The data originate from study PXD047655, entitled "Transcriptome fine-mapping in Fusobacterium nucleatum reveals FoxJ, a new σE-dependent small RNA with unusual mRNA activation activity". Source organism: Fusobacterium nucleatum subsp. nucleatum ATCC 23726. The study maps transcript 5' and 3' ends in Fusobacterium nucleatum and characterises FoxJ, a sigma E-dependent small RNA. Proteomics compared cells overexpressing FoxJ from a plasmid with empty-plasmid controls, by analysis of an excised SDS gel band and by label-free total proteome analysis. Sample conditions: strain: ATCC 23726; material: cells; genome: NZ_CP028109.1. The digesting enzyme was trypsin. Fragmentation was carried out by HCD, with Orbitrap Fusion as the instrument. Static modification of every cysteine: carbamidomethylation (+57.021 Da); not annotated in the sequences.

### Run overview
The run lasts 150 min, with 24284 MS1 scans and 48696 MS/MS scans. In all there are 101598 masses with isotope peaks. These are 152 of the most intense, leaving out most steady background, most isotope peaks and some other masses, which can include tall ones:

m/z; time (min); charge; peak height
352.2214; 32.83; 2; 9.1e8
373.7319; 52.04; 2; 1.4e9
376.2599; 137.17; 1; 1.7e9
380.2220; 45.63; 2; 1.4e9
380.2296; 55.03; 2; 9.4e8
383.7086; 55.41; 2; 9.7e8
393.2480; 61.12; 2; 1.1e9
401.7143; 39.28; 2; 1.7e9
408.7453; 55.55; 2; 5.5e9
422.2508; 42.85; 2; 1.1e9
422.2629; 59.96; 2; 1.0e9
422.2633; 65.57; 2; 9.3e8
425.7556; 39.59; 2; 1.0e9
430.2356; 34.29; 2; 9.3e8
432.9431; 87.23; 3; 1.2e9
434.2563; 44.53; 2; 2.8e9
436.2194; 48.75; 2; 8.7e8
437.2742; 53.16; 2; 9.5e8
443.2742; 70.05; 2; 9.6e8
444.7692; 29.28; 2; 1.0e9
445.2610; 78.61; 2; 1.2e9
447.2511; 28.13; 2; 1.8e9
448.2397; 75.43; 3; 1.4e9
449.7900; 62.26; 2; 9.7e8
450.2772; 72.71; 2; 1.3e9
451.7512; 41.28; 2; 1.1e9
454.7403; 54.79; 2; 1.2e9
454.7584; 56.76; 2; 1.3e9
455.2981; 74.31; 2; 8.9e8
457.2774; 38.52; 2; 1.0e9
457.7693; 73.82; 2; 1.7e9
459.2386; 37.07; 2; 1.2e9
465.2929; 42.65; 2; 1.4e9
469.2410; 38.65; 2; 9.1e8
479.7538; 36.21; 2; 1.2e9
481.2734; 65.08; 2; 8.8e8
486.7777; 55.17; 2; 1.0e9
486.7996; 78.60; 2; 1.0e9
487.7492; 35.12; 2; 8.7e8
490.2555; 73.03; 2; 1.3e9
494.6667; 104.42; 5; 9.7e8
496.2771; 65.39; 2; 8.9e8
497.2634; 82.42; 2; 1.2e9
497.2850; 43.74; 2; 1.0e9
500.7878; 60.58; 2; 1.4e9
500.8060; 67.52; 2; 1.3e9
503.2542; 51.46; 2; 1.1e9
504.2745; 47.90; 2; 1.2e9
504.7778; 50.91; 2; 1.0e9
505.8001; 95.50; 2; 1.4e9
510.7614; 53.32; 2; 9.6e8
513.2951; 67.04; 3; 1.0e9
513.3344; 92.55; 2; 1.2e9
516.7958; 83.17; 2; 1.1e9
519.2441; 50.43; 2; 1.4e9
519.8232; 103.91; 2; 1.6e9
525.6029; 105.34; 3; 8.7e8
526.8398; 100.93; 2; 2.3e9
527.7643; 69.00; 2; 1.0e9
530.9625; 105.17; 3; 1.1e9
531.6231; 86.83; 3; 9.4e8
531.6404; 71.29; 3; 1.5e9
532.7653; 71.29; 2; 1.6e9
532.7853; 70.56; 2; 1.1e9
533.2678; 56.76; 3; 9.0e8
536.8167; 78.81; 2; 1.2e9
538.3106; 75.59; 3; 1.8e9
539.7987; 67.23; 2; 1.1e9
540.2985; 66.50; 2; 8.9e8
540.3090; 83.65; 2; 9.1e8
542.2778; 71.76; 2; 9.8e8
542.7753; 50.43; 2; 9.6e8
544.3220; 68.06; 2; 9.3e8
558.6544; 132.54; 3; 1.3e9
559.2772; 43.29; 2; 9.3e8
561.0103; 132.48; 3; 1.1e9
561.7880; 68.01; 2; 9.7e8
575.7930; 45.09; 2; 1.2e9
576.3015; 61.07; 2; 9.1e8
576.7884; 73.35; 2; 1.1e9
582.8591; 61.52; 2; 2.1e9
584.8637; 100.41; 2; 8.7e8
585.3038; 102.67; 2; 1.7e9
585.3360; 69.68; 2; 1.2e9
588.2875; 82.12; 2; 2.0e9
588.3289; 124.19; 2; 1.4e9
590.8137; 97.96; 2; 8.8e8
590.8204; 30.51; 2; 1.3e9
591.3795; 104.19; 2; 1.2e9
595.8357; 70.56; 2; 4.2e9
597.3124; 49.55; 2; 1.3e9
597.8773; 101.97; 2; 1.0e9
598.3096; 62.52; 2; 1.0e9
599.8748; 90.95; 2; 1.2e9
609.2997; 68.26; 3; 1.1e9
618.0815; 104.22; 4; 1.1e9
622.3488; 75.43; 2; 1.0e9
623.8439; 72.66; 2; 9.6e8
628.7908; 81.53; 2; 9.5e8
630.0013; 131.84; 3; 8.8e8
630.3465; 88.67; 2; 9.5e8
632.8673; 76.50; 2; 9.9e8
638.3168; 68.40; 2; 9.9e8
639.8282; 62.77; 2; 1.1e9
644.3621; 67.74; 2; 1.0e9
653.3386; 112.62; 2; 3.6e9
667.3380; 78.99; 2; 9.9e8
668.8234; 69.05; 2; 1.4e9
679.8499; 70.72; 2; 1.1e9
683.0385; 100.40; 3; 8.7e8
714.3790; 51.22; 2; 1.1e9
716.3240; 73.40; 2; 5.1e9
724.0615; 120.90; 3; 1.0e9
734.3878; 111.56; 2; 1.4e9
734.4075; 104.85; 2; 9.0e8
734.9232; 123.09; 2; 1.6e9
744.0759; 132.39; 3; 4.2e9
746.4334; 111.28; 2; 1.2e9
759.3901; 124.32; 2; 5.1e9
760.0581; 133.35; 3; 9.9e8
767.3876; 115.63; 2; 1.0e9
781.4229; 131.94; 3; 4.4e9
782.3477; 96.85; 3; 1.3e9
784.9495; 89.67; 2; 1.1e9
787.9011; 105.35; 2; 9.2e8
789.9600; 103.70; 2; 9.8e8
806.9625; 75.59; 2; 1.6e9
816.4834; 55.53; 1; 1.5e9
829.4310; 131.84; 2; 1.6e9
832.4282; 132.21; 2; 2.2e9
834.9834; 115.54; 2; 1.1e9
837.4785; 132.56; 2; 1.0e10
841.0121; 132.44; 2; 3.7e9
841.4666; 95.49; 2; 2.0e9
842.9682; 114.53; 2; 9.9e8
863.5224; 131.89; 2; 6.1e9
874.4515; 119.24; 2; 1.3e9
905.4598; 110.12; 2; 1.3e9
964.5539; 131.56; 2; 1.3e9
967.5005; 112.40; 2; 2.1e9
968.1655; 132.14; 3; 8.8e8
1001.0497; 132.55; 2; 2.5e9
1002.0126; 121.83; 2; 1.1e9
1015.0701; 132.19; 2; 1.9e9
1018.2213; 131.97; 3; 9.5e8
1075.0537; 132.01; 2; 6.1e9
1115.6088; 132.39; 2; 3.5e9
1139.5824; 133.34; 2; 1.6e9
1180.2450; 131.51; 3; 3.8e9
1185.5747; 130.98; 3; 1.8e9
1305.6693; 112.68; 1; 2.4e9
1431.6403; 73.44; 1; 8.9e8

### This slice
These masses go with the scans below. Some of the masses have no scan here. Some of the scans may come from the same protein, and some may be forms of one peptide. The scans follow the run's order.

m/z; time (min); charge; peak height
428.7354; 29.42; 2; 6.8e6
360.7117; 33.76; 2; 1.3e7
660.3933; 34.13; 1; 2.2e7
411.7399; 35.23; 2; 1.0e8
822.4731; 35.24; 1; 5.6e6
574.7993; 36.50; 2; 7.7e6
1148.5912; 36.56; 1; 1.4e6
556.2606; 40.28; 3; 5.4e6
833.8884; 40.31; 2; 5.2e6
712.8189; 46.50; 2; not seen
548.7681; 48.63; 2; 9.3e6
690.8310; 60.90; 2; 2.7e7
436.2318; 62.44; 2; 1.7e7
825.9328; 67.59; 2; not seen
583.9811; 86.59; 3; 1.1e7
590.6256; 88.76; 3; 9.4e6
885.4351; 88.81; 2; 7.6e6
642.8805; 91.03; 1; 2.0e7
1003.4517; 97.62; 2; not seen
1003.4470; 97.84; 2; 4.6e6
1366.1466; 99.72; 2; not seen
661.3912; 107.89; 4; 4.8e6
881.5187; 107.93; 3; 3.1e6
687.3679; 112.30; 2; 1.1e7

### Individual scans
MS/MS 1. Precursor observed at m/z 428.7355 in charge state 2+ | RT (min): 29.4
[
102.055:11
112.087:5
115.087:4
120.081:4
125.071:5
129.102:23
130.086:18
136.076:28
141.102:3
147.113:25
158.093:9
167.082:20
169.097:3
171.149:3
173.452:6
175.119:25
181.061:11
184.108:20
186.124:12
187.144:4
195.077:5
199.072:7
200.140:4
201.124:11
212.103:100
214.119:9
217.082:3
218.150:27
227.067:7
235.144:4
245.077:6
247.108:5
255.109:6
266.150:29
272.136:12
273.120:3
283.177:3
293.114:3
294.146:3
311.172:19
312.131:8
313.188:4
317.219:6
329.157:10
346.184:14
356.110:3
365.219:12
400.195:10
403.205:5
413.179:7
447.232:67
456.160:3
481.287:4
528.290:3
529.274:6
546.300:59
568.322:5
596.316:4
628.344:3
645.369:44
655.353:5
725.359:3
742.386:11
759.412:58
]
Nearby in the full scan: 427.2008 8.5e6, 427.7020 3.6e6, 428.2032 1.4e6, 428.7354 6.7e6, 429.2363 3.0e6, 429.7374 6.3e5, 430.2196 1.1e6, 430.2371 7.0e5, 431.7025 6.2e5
Ranking: {"PNVVTGNR": "high, 99%"}
Explained peaks:
212.103 b(2)
447.232 y(4)
546.300 y(5)
759.412 y(7)
645.369 y(6)
175.119 y(1)
184.108 a(2)
311.172 b(3)
346.184 y(3)
272.136 y(2)-NH3
186.124 int NV-CO
742.386 y(7)-NH3
201.124 int VT
329.157 y(3)-NH3
158.093 y(1)-NH3
214.119 int NV
255.109 int TGN-H2O
529.274 y(5)-NH3
195.077 b(2)-NH3
112.087 imm. R-NH3
313.188 int NVV
528.290 y(5)-H2O
283.177 a(3)
273.120 int TGN
294.146 b(3)-NH3
628.344 y(6)-NH3

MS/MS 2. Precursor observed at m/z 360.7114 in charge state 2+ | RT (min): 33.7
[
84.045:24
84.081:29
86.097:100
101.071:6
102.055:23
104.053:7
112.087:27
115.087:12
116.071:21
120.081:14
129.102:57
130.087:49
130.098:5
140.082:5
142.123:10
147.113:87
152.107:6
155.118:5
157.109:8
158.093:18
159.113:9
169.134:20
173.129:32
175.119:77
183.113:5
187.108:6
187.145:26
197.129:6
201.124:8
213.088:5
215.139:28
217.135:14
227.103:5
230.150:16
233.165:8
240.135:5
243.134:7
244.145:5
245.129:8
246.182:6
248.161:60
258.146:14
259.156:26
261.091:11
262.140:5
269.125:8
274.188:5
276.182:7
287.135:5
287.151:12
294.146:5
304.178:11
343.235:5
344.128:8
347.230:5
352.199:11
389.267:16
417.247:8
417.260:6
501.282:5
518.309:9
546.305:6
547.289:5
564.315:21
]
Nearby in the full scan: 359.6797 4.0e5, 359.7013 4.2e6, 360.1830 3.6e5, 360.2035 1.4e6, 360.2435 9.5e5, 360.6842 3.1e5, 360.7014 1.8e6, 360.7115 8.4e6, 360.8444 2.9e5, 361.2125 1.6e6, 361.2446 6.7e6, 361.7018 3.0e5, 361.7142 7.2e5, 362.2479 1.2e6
Ranking: unidentified

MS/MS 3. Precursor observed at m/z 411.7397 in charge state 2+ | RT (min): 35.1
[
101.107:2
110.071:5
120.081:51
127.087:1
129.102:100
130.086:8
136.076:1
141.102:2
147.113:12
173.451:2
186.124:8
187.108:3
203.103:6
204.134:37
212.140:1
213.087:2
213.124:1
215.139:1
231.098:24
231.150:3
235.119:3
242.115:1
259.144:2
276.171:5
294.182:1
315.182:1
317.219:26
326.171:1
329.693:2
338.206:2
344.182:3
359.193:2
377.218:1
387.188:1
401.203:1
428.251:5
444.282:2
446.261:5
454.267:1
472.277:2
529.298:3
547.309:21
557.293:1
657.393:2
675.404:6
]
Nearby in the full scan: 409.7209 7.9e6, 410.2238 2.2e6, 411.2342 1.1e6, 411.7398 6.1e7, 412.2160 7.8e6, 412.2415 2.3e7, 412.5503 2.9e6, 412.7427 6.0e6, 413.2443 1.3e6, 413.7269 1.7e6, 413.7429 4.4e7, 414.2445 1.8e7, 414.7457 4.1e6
Ranking: {"FKTEIGK": "fairly high, 90%"}
Explained peaks:
129.102 y(1)-H2O
120.081 imm. F
204.134 y(2)
317.219 y(3)
231.098 int TE
547.309 y(5)
147.113 y(1)
130.086 y(1)-NH3
186.124 y(2)-H2O
203.103 int TE-CO
675.404 y(6)
276.171 b(2)
446.261 y(4)
428.251 y(4)-H2O
344.182 int TEI
529.298 y(5)-H2O
187.108 y(2)-NH3
259.144 b(2)-NH3
329.693 y(6)-NH3 2+
657.393 y(6)-H2O
359.193 int KTE
101.107 imm. K
338.206 y(6) 2+
213.087 int TE-H2O
472.277 int KTEI
326.171 int TEI-H2O
401.203 int TEIG
377.218 b(3)

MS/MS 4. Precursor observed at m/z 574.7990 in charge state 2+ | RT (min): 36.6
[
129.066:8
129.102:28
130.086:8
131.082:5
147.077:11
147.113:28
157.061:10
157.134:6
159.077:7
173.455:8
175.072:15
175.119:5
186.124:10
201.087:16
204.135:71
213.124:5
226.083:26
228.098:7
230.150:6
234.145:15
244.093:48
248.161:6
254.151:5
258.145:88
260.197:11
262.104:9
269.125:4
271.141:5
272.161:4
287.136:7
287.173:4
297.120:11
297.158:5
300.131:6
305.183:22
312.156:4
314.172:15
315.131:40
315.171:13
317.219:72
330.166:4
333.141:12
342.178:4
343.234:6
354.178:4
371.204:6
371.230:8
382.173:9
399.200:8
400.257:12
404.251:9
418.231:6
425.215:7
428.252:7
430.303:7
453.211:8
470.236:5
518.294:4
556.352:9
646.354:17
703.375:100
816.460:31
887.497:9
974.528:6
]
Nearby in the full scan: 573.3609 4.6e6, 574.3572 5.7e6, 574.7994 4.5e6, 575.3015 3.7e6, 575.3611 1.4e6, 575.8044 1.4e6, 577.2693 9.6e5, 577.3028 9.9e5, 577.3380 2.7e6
Ranking: {"SSSALGAGNVASK": "high, 99%"}
Explained peaks:
703.375 y(8)
258.145 int VAS
244.093 b(3)-H2O
315.131 b(4)-H2O
816.460 y(9)
147.113 y(1)
129.102 y(1)-H2O
305.183 y(3)
646.354 y(7)
234.145 y(2)
175.072 b(2)
333.141 b(4)
147.077 a(2)
157.061 b(2)-H2O
404.251 y(4)
262.104 b(3)
887.497 y(10)
130.086 y(1)-NH3
129.066 int GA
159.077 int SA
300.131 int GAGN
974.528 y(11)
271.141 int GNV
131.082 int SA-CO
254.151 int SAL-H2O
287.173 y(3)-H2O
272.161 int SAL
342.178 int AGNV
518.294 y(5)

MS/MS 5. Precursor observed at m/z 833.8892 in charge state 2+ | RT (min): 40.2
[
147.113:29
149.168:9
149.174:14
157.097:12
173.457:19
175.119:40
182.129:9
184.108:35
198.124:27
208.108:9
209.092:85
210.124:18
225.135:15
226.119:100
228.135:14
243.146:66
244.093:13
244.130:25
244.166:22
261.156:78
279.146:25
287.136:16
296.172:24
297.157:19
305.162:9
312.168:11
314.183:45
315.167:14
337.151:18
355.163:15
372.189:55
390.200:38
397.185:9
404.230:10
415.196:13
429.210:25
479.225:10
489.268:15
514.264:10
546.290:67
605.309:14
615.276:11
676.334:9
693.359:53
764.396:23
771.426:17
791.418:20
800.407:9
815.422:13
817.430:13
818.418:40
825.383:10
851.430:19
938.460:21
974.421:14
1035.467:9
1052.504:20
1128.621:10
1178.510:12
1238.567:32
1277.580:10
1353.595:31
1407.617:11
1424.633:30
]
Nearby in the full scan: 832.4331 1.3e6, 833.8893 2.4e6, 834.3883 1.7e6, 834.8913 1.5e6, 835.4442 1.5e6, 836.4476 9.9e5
Ranking: {"NKADGENSSAFGVENK": "high, 99%"}
Explained peaks:
226.119 b(2)-NH3
261.156 y(2)
546.290 y(5)
243.146 b(2)
372.189 y(3)-H2O
693.359 y(6)
314.183 b(3)
390.200 y(3)
1238.567 y(12)
1353.595 y(13)
1424.633 y(14)
147.113 y(1)
429.210 b(4)
244.130 y(2)-NH3
296.172 b(3)-H2O
764.396 y(7)
938.460 y(9)
1052.504 y(10)
851.430 y(8)
297.157 b(3)-NH3
225.135 b(2)-H2O
489.268 y(4)
974.421 b(10)
315.167 int KAD
244.093 int EN
1178.510 b(12)
157.097 int GV
1407.617 y(14)-NH3
615.276 b(6)
1277.580 b(13)
825.383 p-NH3 2+
676.334 y(6)-NH3

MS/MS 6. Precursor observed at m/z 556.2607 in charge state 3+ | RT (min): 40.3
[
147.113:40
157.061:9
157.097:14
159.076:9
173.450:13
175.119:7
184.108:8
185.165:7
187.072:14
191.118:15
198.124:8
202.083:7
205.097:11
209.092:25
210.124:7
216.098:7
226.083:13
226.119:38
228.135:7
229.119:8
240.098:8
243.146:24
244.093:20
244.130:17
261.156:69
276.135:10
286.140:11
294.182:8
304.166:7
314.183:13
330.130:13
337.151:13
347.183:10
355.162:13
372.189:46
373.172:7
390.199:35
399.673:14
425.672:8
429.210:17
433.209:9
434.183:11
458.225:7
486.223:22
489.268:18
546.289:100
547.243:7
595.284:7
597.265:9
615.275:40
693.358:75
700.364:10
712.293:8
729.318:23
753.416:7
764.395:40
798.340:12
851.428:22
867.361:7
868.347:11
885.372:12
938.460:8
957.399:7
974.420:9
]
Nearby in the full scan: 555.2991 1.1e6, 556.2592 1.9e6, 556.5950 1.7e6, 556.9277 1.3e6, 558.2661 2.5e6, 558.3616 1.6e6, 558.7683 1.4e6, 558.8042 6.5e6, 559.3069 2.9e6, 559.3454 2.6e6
The same neutral mass as scan 5, in a different charge state and at about the same time. Shared peaks include scan 5's y(2), y(3), y(4), y(5), y(6), y(7), y(8) and y(9).
Ranking: {"NKADGENSSAFGVENK": "high, 99%"}
Explained peaks:
546.289 y(5)
693.358 y(6)
261.156 y(2)
372.189 y(3)-H2O
615.275 b(6)
764.395 y(7)
147.113 y(1)
226.119 b(2)-NH3
390.199 y(3)
243.146 b(2)
729.318 b(7)
851.428 y(8)
244.093 int EN
489.268 y(4)
429.210 b(4)
244.130 y(2)-NH3
157.097 int GV
399.673 b(8)-H2O 2+
187.072 int AD
226.083 int EN-H2O
314.183 b(3)
885.372 b(9)-H2O
798.340 b(8)-H2O
205.097 int FG
286.140 int GVE
347.183 y(6) 2+
276.135 int AFG
597.265 b(6)-H2O
974.420 b(10)
159.076 int SA
433.209 int FGVE
229.119 int VE
938.460 y(9)
712.293 b(7)-NH3
202.083 int NS
304.166 int FGV
957.399 b(10)-NH3
373.172 y(3)-NH3
216.098 int EN-CO

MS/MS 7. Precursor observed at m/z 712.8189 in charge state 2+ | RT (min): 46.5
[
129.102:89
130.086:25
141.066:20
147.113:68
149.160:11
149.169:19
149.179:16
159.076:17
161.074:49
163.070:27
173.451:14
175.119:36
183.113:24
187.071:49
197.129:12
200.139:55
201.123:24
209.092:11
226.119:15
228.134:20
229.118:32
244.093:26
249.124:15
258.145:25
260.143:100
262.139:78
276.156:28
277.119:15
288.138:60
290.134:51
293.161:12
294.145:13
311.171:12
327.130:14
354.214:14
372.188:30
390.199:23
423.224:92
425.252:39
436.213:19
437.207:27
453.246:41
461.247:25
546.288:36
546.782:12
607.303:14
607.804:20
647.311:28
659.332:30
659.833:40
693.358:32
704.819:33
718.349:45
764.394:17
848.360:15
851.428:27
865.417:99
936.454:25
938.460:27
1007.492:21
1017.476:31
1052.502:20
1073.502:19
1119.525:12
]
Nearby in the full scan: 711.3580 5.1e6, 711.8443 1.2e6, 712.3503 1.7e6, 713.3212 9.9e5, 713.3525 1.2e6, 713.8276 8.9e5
Compared with scan 6, the neutral mass is about 242.14 Da lighter. Recurring here: scan 6's y(1), y(3), y(5), y(6), y(7), y(8) and y(9). Shifted by that mass: that scan's b(4) to 187.071 (b(2) here).
Ranking: {"ADGENSSAFGVENK": "fairly high, 95%"}
Explained peaks:
129.102 y(1)-H2O
147.113 y(1)
187.071 b(2)
546.288 y(5)
693.358 y(6)
372.188 y(3)-H2O
851.428 y(8)
938.460 y(9)
244.093 b(3)
130.086 y(1)-NH3
390.199 y(3)
1052.502 y(10)
159.076 a(2)
764.394 y(7)

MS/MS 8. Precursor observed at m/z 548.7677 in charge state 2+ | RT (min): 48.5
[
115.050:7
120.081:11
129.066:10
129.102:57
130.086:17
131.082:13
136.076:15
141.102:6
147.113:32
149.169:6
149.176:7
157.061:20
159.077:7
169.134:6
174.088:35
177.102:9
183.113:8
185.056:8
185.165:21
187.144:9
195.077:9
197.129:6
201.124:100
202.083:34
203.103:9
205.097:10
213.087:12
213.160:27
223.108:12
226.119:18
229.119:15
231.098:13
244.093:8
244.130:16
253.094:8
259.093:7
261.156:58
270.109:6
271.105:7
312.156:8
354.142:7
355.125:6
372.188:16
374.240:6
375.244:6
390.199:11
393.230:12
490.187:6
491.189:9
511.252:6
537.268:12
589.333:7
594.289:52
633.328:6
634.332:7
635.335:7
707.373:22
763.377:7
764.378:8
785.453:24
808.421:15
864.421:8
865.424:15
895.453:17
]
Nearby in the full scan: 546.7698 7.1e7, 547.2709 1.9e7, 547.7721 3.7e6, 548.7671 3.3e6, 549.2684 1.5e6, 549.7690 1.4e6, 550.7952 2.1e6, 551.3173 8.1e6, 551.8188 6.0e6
Ranking: {"NSSTLGFENK": "high, 99%"}
Explained peaks:
261.156 y(2)
129.102 y(1)-H2O
594.289 y(5)
174.088 a(2)
202.083 b(2)
147.113 y(1)
707.373 y(6)
130.086 y(1)-NH3
895.453 y(8)
244.130 y(2)-NH3
372.188 y(3)-H2O
808.421 y(7)
537.268 y(4)
390.199 y(3)
120.081 imm. F
185.056 b(2)-NH3
271.105 b(3)-H2O

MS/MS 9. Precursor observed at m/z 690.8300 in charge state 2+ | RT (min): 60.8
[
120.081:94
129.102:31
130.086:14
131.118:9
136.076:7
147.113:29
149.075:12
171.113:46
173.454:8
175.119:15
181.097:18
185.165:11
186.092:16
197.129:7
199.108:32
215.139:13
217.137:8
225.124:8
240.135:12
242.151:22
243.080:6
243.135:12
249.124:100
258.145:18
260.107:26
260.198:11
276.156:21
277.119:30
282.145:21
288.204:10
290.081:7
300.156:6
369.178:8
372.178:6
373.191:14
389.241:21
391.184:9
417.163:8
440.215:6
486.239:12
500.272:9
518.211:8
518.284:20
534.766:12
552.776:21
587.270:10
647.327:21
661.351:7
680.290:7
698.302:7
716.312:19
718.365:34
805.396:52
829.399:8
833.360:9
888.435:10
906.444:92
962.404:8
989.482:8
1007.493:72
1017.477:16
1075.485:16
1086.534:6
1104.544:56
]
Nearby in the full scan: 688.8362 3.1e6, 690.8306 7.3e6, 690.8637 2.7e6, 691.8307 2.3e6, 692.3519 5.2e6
Ranking: {"FEPTTSAEELEK": "high, 99%"}
Explained peaks:
249.124 a(2)
120.081 imm. F
906.444 y(8)
1007.493 y(9)
1104.544 y(10)
805.396 y(7)
171.113 int PT-CO
718.365 y(6)
199.108 int PT
129.102 y(1)-H2O
277.119 b(2)
147.113 y(1)
282.145 int PTT-H2O
389.241 y(3)
276.156 y(2)
552.776 y(10) 2+
647.327 y(5)
518.284 y(4)
181.097 int PT-H2O
258.145 y(2)-H2O
130.086 y(1)-NH3
215.139 int EL-CO
243.135 int EL
888.435 y(8)-H2O
587.270 int PTTSAE
500.272 y(4)-H2O
417.163 int SAEE
989.482 y(9)-H2O
225.124 int EL-H2O
372.178 int EEL
300.156 int PTT
1086.534 y(10)-H2O

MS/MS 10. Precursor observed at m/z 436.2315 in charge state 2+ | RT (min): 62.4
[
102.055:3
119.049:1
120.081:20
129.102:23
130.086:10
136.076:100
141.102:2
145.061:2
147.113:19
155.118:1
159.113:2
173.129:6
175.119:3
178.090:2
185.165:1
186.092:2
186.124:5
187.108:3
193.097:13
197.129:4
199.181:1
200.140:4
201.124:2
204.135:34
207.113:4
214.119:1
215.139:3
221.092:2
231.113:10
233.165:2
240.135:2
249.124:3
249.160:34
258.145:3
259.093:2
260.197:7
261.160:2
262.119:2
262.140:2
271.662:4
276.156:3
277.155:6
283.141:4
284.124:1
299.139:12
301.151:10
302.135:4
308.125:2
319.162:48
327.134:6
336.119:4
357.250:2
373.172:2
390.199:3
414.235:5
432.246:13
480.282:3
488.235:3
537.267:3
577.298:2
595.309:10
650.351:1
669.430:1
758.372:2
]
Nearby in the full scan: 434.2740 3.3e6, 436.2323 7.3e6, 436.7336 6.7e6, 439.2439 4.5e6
Ranking: {"IYDFSVK": "fairly high, 95%"}
Explained peaks:
136.076 imm. Y
249.160 a(2)
129.102 y(1)-H2O
120.081 imm. F
147.113 y(1)
130.086 y(1)-NH3
595.309 y(5)
277.155 b(2)
187.108 int SV
480.282 y(4)
577.298 y(5)-H2O
758.372 y(6)
159.113 int SV-CO

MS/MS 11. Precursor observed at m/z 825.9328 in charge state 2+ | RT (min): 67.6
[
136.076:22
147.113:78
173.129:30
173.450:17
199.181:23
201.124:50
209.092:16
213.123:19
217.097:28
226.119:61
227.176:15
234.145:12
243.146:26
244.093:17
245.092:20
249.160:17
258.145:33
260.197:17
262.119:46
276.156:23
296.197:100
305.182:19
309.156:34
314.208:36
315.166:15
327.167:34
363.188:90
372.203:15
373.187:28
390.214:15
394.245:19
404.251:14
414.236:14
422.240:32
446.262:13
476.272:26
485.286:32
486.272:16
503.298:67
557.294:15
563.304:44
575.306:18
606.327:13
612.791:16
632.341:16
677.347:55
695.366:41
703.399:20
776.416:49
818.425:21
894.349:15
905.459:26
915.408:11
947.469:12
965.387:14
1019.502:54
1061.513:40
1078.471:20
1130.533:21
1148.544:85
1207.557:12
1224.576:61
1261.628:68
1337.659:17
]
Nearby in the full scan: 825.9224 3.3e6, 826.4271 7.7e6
Ranking: {"LSIIYNEDKEDAIK": "high, 99%"}
Explained peaks:
296.197 b(3)-H2O
147.113 y(1)
1224.576 y(10)
201.124 b(2)
1061.513 y(9)
314.208 b(3)
173.129 a(2)
136.076 imm. Y
818.425 y(7)
703.399 y(6)
575.306 y(5)
260.197 y(2)
1337.659 y(11)
612.791 y(10) 2+
557.294 y(5)-H2O
446.262 y(4)
947.469 y(8)
1207.557 y(10)-NH3
Another precursor seems to contribute: FNKLENEVNSLSEK/2 at m/z 825.92, with b(2) 262.119, y(2) 276.156, y(3) 363.188, b(3) 390.214, y(4) 476.272, b(4) 503.298, y(5) 563.304, b(5) 632.341, y(6) 677.347, y(7) 776.416, y(8) 905.459, y(9) 1019.502, y(10) 1148.544, y(11) 1261.628

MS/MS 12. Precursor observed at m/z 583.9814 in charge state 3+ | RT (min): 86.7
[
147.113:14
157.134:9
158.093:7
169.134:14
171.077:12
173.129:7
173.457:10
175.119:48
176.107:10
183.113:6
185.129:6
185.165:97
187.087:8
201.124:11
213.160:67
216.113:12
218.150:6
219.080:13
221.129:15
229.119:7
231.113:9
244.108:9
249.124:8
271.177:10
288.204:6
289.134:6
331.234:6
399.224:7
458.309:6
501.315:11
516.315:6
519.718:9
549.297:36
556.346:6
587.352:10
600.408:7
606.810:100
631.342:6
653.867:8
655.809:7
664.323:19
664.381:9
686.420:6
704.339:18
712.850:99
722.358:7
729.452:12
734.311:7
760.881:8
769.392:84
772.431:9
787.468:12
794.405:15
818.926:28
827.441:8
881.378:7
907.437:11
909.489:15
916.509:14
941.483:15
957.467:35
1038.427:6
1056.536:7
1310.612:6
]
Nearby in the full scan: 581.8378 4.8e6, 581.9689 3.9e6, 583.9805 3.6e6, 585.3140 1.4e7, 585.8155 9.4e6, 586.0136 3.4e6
Ranking: {"IVLPDDRNYYNVLR": "high, 99%"}
Explained peaks:
606.810 y(9) 2+
712.850 y(11) 2+
185.165 a(2)
769.392 y(12) 2+
213.160 b(2)
175.119 y(1)
549.297 y(8) 2+
818.926 y(13) 2+
664.323 y(10) 2+
704.339 y(11)-NH3 2+
941.483 y(7)
501.315 y(4)
271.177 y(2)-NH3
664.381 y(5)
760.881 y(12)-NH3 2+
827.441 y(6)
158.093 y(1)-NH3
655.809 y(10)-NH3 2+
1310.612 y(10)-NH3
288.204 y(2)

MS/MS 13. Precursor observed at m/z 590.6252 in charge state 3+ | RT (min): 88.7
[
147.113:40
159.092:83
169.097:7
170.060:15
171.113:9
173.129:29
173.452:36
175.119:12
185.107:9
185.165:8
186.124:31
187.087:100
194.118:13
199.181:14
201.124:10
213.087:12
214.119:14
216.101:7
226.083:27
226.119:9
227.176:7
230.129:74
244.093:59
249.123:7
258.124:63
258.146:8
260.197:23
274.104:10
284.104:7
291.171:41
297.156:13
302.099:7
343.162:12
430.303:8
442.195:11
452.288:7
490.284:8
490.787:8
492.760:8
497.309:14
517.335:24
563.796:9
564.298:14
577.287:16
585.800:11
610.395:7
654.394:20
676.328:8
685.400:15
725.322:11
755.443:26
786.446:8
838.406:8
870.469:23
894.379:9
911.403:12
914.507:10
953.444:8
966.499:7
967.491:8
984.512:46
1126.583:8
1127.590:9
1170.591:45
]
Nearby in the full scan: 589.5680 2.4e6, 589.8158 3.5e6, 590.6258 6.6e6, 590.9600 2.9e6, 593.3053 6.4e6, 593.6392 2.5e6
Ranking: {"AWENVWNDTHSGILK": "high, 98%"}
Explained peaks:
159.092 imm. W
230.129 a(2)
258.124 b(2)
244.093 int EN
984.512 y(9)
1170.591 y(10)
147.113 y(1)
186.124 int NV-CO
226.083 int EN-H2O
755.443 y(7)
517.335 y(5)
870.469 y(8)
260.197 y(2)
654.394 y(6)
577.287 y(10)-NH3 2+
199.181 int IL-CO
214.119 int NV
343.162 int ENV
585.800 y(10) 2+
171.113 int GI
967.491 y(9)-NH3
430.303 y(4)
258.146 int SGI
492.760 y(9) 2+
227.176 int IL
966.499 y(9)-H2O

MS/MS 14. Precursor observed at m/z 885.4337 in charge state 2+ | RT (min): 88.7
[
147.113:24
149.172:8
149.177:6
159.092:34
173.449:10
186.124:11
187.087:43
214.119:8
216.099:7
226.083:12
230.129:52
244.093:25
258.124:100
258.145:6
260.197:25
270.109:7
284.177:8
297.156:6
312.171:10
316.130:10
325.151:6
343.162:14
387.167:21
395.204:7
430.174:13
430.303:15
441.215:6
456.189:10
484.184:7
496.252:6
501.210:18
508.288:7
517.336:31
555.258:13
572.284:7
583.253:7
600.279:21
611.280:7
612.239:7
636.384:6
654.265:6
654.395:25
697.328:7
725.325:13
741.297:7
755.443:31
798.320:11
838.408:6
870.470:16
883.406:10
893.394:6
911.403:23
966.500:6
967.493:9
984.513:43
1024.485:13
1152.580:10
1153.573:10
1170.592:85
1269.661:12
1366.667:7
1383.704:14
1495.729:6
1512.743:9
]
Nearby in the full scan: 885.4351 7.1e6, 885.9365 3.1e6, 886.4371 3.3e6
Same neutral mass as scan 13, in a different charge state and at about the same time. Recurring here: that scan's y(2), y(4), y(5), y(6), y(7), y(8), y(9) and y(10).
Ranking: {"AWENVWNDTHSGILK": "high, 99%"}
Explained peaks:
258.124 b(2)
1170.592 y(10)
230.129 a(2)
984.513 y(9)
159.092 imm. W
517.336 y(5)
755.443 y(7)
260.197 y(2)
244.093 int EN
654.395 y(6)
147.113 y(1)
600.279 b(5)
387.167 b(3)
501.210 b(4)
870.470 y(8)
430.303 y(4)
1383.704 y(12)
343.162 int ENV
430.174 int WEN
226.083 int EN-H2O
1269.661 y(11)
186.124 int NV-CO
316.130 int WE
1153.573 y(10)-NH3
1152.580 y(10)-H2O
967.493 y(9)-NH3
1512.743 y(13)
214.119 int NV
1366.667 y(12)-NH3
395.204 int HSGI
216.099 int EN-CO
583.253 b(5)-NH3
484.184 b(4)-NH3
572.284 a(5)
966.500 y(9)-H2O
325.151 int ENV-H2O
258.145 int SGI
636.384 y(6)-H2O
1495.729 y(13)-NH3

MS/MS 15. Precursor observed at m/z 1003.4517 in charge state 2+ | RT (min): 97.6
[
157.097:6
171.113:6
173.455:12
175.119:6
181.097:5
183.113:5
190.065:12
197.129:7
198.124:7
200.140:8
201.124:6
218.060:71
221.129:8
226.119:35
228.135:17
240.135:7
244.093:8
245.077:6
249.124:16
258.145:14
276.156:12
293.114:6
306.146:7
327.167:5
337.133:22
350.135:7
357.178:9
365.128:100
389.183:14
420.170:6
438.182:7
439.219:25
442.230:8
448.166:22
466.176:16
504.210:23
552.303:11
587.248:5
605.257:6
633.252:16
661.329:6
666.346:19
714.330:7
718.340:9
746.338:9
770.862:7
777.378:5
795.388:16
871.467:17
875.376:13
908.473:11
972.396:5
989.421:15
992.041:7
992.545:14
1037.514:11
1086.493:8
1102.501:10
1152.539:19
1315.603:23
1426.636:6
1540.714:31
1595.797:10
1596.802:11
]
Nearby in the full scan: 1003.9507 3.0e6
Ranking: {"CGFTPQYDELENLYEK": "high, 99%"}
Explained peaks:
365.128 b(3)
218.060 b(2)
226.119 int PQ
1540.714 y(12)
439.219 y(3)
504.210 int PQYD
1315.603 y(10)
448.166 b(4)-H2O
337.133 a(3)
1152.539 y(9)
666.346 y(5)
228.135 int NL
633.252 int PQYDE
466.176 b(4)
249.124 int FT
795.388 y(6)
258.145 y(2)-H2O
389.183 int PQY
276.156 y(2)
190.065 a(2)
908.473 y(7)
1037.514 y(8)
552.303 y(4)
746.338 int PQYDEL
357.178 int LEN
200.140 int NL-CO
244.093 int EN
221.129 int FT-CO
198.124 int PQ-CO
306.146 int GFT
770.862 y(12) 2+
438.182 a(4)
1426.636 y(11)-NH3
245.077 int DE
293.114 int YE
327.167 int TPQ
777.378 y(6)-H2O

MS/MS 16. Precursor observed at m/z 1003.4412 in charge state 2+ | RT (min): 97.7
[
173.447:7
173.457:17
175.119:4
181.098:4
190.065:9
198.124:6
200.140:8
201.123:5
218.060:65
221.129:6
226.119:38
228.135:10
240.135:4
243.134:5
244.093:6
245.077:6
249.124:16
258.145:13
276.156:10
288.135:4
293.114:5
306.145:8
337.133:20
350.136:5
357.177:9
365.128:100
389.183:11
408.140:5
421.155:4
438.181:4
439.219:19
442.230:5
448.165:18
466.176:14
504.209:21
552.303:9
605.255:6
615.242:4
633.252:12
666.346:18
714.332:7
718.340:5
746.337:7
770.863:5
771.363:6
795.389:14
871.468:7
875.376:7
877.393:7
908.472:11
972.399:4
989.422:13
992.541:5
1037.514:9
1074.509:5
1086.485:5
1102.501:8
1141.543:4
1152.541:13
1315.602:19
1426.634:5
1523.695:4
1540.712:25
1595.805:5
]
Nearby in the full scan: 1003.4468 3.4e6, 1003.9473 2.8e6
The same precursor as scan 15 and at about the same time. The peaks in common include scan 15's y(5), y(6), y(7), y(8), y(9), y(10), y(12) and y(12) 2+.
Ranking: {"CGFTPQYDELENLYEK": "fairly high, 90%"}
Explained peaks:
365.128 b(3)
218.060 b(2)
226.119 int PQ
1540.712 y(12)
504.209 int PQYD
337.133 a(3)
1315.602 y(10)
439.219 y(3)
666.346 y(5)
448.165 b(4)-H2O
249.124 int FT
466.176 b(4)
795.389 y(6)
258.145 y(2)-H2O
1152.541 y(9)
633.252 int PQYDE
389.183 int PQY
908.472 y(7)
276.156 y(2)
228.135 int NL
1037.514 y(8)
190.065 a(2)
357.177 int LEN
552.303 y(4)
306.145 int GFT
200.140 int NL-CO
746.337 int PQYDEL
221.129 int FT-CO
198.124 int PQ-CO
244.093 int EN
245.077 int DE
771.363 y(12) 2+ 13C
408.140 int YDE
770.863 y(12) 2+
243.134 int EL
1426.634 y(11)-NH3
293.114 int YE
438.181 a(4)
1523.695 y(12)-NH3
288.135 int GFT-H2O

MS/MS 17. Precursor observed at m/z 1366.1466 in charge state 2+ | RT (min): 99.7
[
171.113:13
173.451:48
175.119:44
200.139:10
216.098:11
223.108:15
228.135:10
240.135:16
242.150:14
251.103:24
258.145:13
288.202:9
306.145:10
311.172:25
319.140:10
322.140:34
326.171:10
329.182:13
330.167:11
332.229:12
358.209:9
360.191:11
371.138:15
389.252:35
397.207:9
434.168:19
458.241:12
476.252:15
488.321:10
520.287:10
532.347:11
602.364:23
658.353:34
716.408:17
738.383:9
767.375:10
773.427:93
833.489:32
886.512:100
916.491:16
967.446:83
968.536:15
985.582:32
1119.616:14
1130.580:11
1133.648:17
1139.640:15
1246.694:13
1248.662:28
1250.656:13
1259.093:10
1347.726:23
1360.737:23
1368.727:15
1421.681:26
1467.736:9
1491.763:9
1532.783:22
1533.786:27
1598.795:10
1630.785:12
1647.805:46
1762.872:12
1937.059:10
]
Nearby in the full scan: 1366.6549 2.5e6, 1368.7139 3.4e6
Ranking: {"SYAFGNDNTIN(deam)GDNNFVLGNNVTIR as its M+1 isotope": "fairly high, 90%"}
Explained peaks:
886.512 y(8)
773.427 y(7)
1647.805 y(15)
175.119 y(1)
389.252 y(3)
322.140 b(3)
985.582 y(9)
1533.786 y(14) 13C
311.172 int NTI-H2O
251.103 b(2)
1360.737 y(12)
602.364 y(5)
1532.783 y(14)
434.168 int FGND
716.408 y(6)
223.108 a(2)
329.182 int NTI
1246.694 y(11)
171.113 int LG
1630.785 y(15)-NH3
216.098 int NT
330.167 int TIN(deam)
488.321 y(4)
319.140 int FGN
288.202 y(2)
738.383 y(13) 2+

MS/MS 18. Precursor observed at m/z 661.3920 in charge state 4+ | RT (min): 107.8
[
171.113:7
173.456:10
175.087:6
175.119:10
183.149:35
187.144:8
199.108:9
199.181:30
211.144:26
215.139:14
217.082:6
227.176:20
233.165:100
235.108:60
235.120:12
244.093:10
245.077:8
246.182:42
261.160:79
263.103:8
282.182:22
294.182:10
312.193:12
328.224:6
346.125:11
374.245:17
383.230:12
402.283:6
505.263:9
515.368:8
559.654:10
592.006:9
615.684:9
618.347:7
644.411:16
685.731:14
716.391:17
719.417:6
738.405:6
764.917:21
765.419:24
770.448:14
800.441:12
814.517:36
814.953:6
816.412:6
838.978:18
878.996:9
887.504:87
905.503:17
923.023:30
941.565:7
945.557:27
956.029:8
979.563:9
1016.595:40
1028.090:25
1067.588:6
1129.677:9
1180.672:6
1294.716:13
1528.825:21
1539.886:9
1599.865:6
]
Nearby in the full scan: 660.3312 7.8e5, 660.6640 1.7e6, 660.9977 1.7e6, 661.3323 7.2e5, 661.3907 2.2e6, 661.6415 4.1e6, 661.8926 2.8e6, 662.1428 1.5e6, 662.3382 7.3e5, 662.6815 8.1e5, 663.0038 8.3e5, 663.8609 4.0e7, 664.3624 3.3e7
Ranking: {"LFLITPIAPHNLNTRPIILSGDVK": "high, 99%"}
Explained peaks:
233.165 a(2)
887.504 y(16) 2+
261.160 b(2)
246.182 y(2)
183.149 int PI-CO
199.181 int LI-CO
923.023 y(17) 2+
211.144 int PI
1028.090 y(19) 2+
282.182 int PIA
227.176 int LI
838.978 y(15) 2+
374.245 b(3)
770.448 y(14) 2+
215.139 int IT
685.731 y(19) 3+
235.120 int PH
383.230 int TPIA
312.193 int ITP
559.654 y(15) 3+
294.182 int ITP-H2O
615.684 y(17) 3+
592.006 y(16) 3+
878.996 y(16)-NH3 2+
1539.886 y(14)
199.108 int TP
979.563 y(18) 2+
505.263 y(5)
187.144 int IT-CO
941.565 y(9)
618.347 y(6)
171.113 int TP-CO
719.417 y(20) 3+
328.224 int LIT
Another precursor seems to contribute: DFNETDEIAMGIEIVKR/3 at m/z 660.66, with y(1) 175.119, b(2) 263.103, y(3) 402.283, y(4) 515.368, y(5) 644.411, y(7) 814.517, y(8) 945.557, y(9) 1016.595, y(10) 1129.677

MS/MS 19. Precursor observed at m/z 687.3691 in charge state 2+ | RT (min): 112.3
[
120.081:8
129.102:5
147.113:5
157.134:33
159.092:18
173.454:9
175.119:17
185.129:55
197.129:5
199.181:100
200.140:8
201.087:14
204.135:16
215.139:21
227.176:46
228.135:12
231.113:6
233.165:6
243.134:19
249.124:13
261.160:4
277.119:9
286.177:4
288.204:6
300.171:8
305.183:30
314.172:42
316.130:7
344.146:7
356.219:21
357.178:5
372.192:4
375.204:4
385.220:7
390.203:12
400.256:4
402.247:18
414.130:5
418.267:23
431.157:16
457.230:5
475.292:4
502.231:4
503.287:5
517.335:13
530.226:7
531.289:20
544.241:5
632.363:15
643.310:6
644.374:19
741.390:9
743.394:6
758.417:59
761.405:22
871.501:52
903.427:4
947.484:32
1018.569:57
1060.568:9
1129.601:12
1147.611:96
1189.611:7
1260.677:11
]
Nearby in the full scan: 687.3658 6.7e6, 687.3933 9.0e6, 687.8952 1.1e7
Ranking: {"IAELWEDVLTGK": "high, 99%"}
Explained peaks:
185.129 b(2)
314.172 b(3)
157.134 a(2)
947.484 y(8)
305.183 y(3)
418.267 y(4)
761.405 y(7)
159.092 imm. W
204.135 y(2)
431.157 int WED
632.363 y(6)
517.335 y(5)
1060.568 y(9)
344.146 int EDV
1189.611 y(10)
530.226 int WEDV
743.394 y(7)-H2O
129.102 y(1)-H2O
544.241 int LWED
147.113 y(1)
457.230 int EDVL
286.177 a(3)
400.256 y(4)-H2O
Another precursor seems to contribute: IIEFLNLENIR/2 at m/z 687.39, with y(1) 175.119, b(2) 227.176, y(2) 288.204, b(3) 356.219, y(3) 402.247, b(4) 503.287, y(4) 531.289, y(5) 644.374, y(6) 758.417, y(7) 871.501, y(8) 1018.569, y(9) 1147.611

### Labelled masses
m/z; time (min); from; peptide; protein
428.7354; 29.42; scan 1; PNVVTGNR; Hep/Hag repeat protein (D5RET6)
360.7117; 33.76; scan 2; unknown; -
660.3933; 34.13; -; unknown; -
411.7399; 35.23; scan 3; FKTEIGK; -
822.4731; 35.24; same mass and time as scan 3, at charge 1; FKTEIGK; -
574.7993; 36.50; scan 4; SSSALGAGNVASK; Hep/Hag repeat protein (D5RET6)
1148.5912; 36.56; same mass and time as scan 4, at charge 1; SSSALGAGNVASK; Hep/Hag repeat protein (D5RET6)
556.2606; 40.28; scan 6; NKADGENSSAFGVENK; Hep/Hag repeat protein (D5RET6)
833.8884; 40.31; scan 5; NKADGENSSAFGVENK; Hep/Hag repeat protein (D5RET6)
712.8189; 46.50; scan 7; ADGENSSAFGVENK; Hep/Hag repeat protein (D5RET6)
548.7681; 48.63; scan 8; NSSTLGFENK; Hep/Hag repeat protein (D5RET6)
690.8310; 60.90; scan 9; FEPTTSAEELEK; gpo
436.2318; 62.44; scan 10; IYDFSVK; a variant or close relative of gpo
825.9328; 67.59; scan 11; LSIIYNEDKEDAIK; nadK
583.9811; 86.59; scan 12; IVLPDDRNYYNVLR; nadK
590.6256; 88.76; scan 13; AWENVWNDTHSGILK; AraC family transcriptional regulator (D5RAQ1)
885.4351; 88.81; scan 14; AWENVWNDTHSGILK; AraC family transcriptional regulator (D5RAQ1)
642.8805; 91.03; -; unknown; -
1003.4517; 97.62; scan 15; CGFTPQYDELENLYEK; gpo
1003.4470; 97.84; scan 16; CGFTPQYDELENLYEK; gpo
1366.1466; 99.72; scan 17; SYAFGNDNTIN(deam)GDNNFVLGNNVTIR as its M+1 isotope; Hep/Hag repeat protein (D5RET6)
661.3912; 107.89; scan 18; LFLITPIAPHNLNTRPIILSGDVK; nadK
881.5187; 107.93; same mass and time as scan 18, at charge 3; LFLITPIAPHNLNTRPIILSGDVK; nadK
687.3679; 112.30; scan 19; IAELWEDVLTGK; AraC family transcriptional regulator (D5RAQ1)

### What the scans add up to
- Scans 1, 4, 5, 6, 7, 8 and 17: 6 peptides of Hep/Hag repeat protein (HMPREF0397_1721, D5RET6). These scans cover residues 134-143, 226-241, 302-314 and 365-397 of its 456 residues.
- Scans 9, 10, 15 and 16: 3 peptides of Glutathione peroxidase (gpo, D5RDH2) or of its close relatives.
- Scans 11, 12 and 18: 3 peptides of NAD kinase (nadK, Q8RGM4). These scans cover residues 4-17, 180-203 and 244-257 of its 267 residues.
- Scans 13, 14 and 19: 2 peptides of AraC family transcriptional regulator (HMPREF0397_0286, D5RAQ1). These scans cover residues 22-33 and 101-115 of its 145 residues.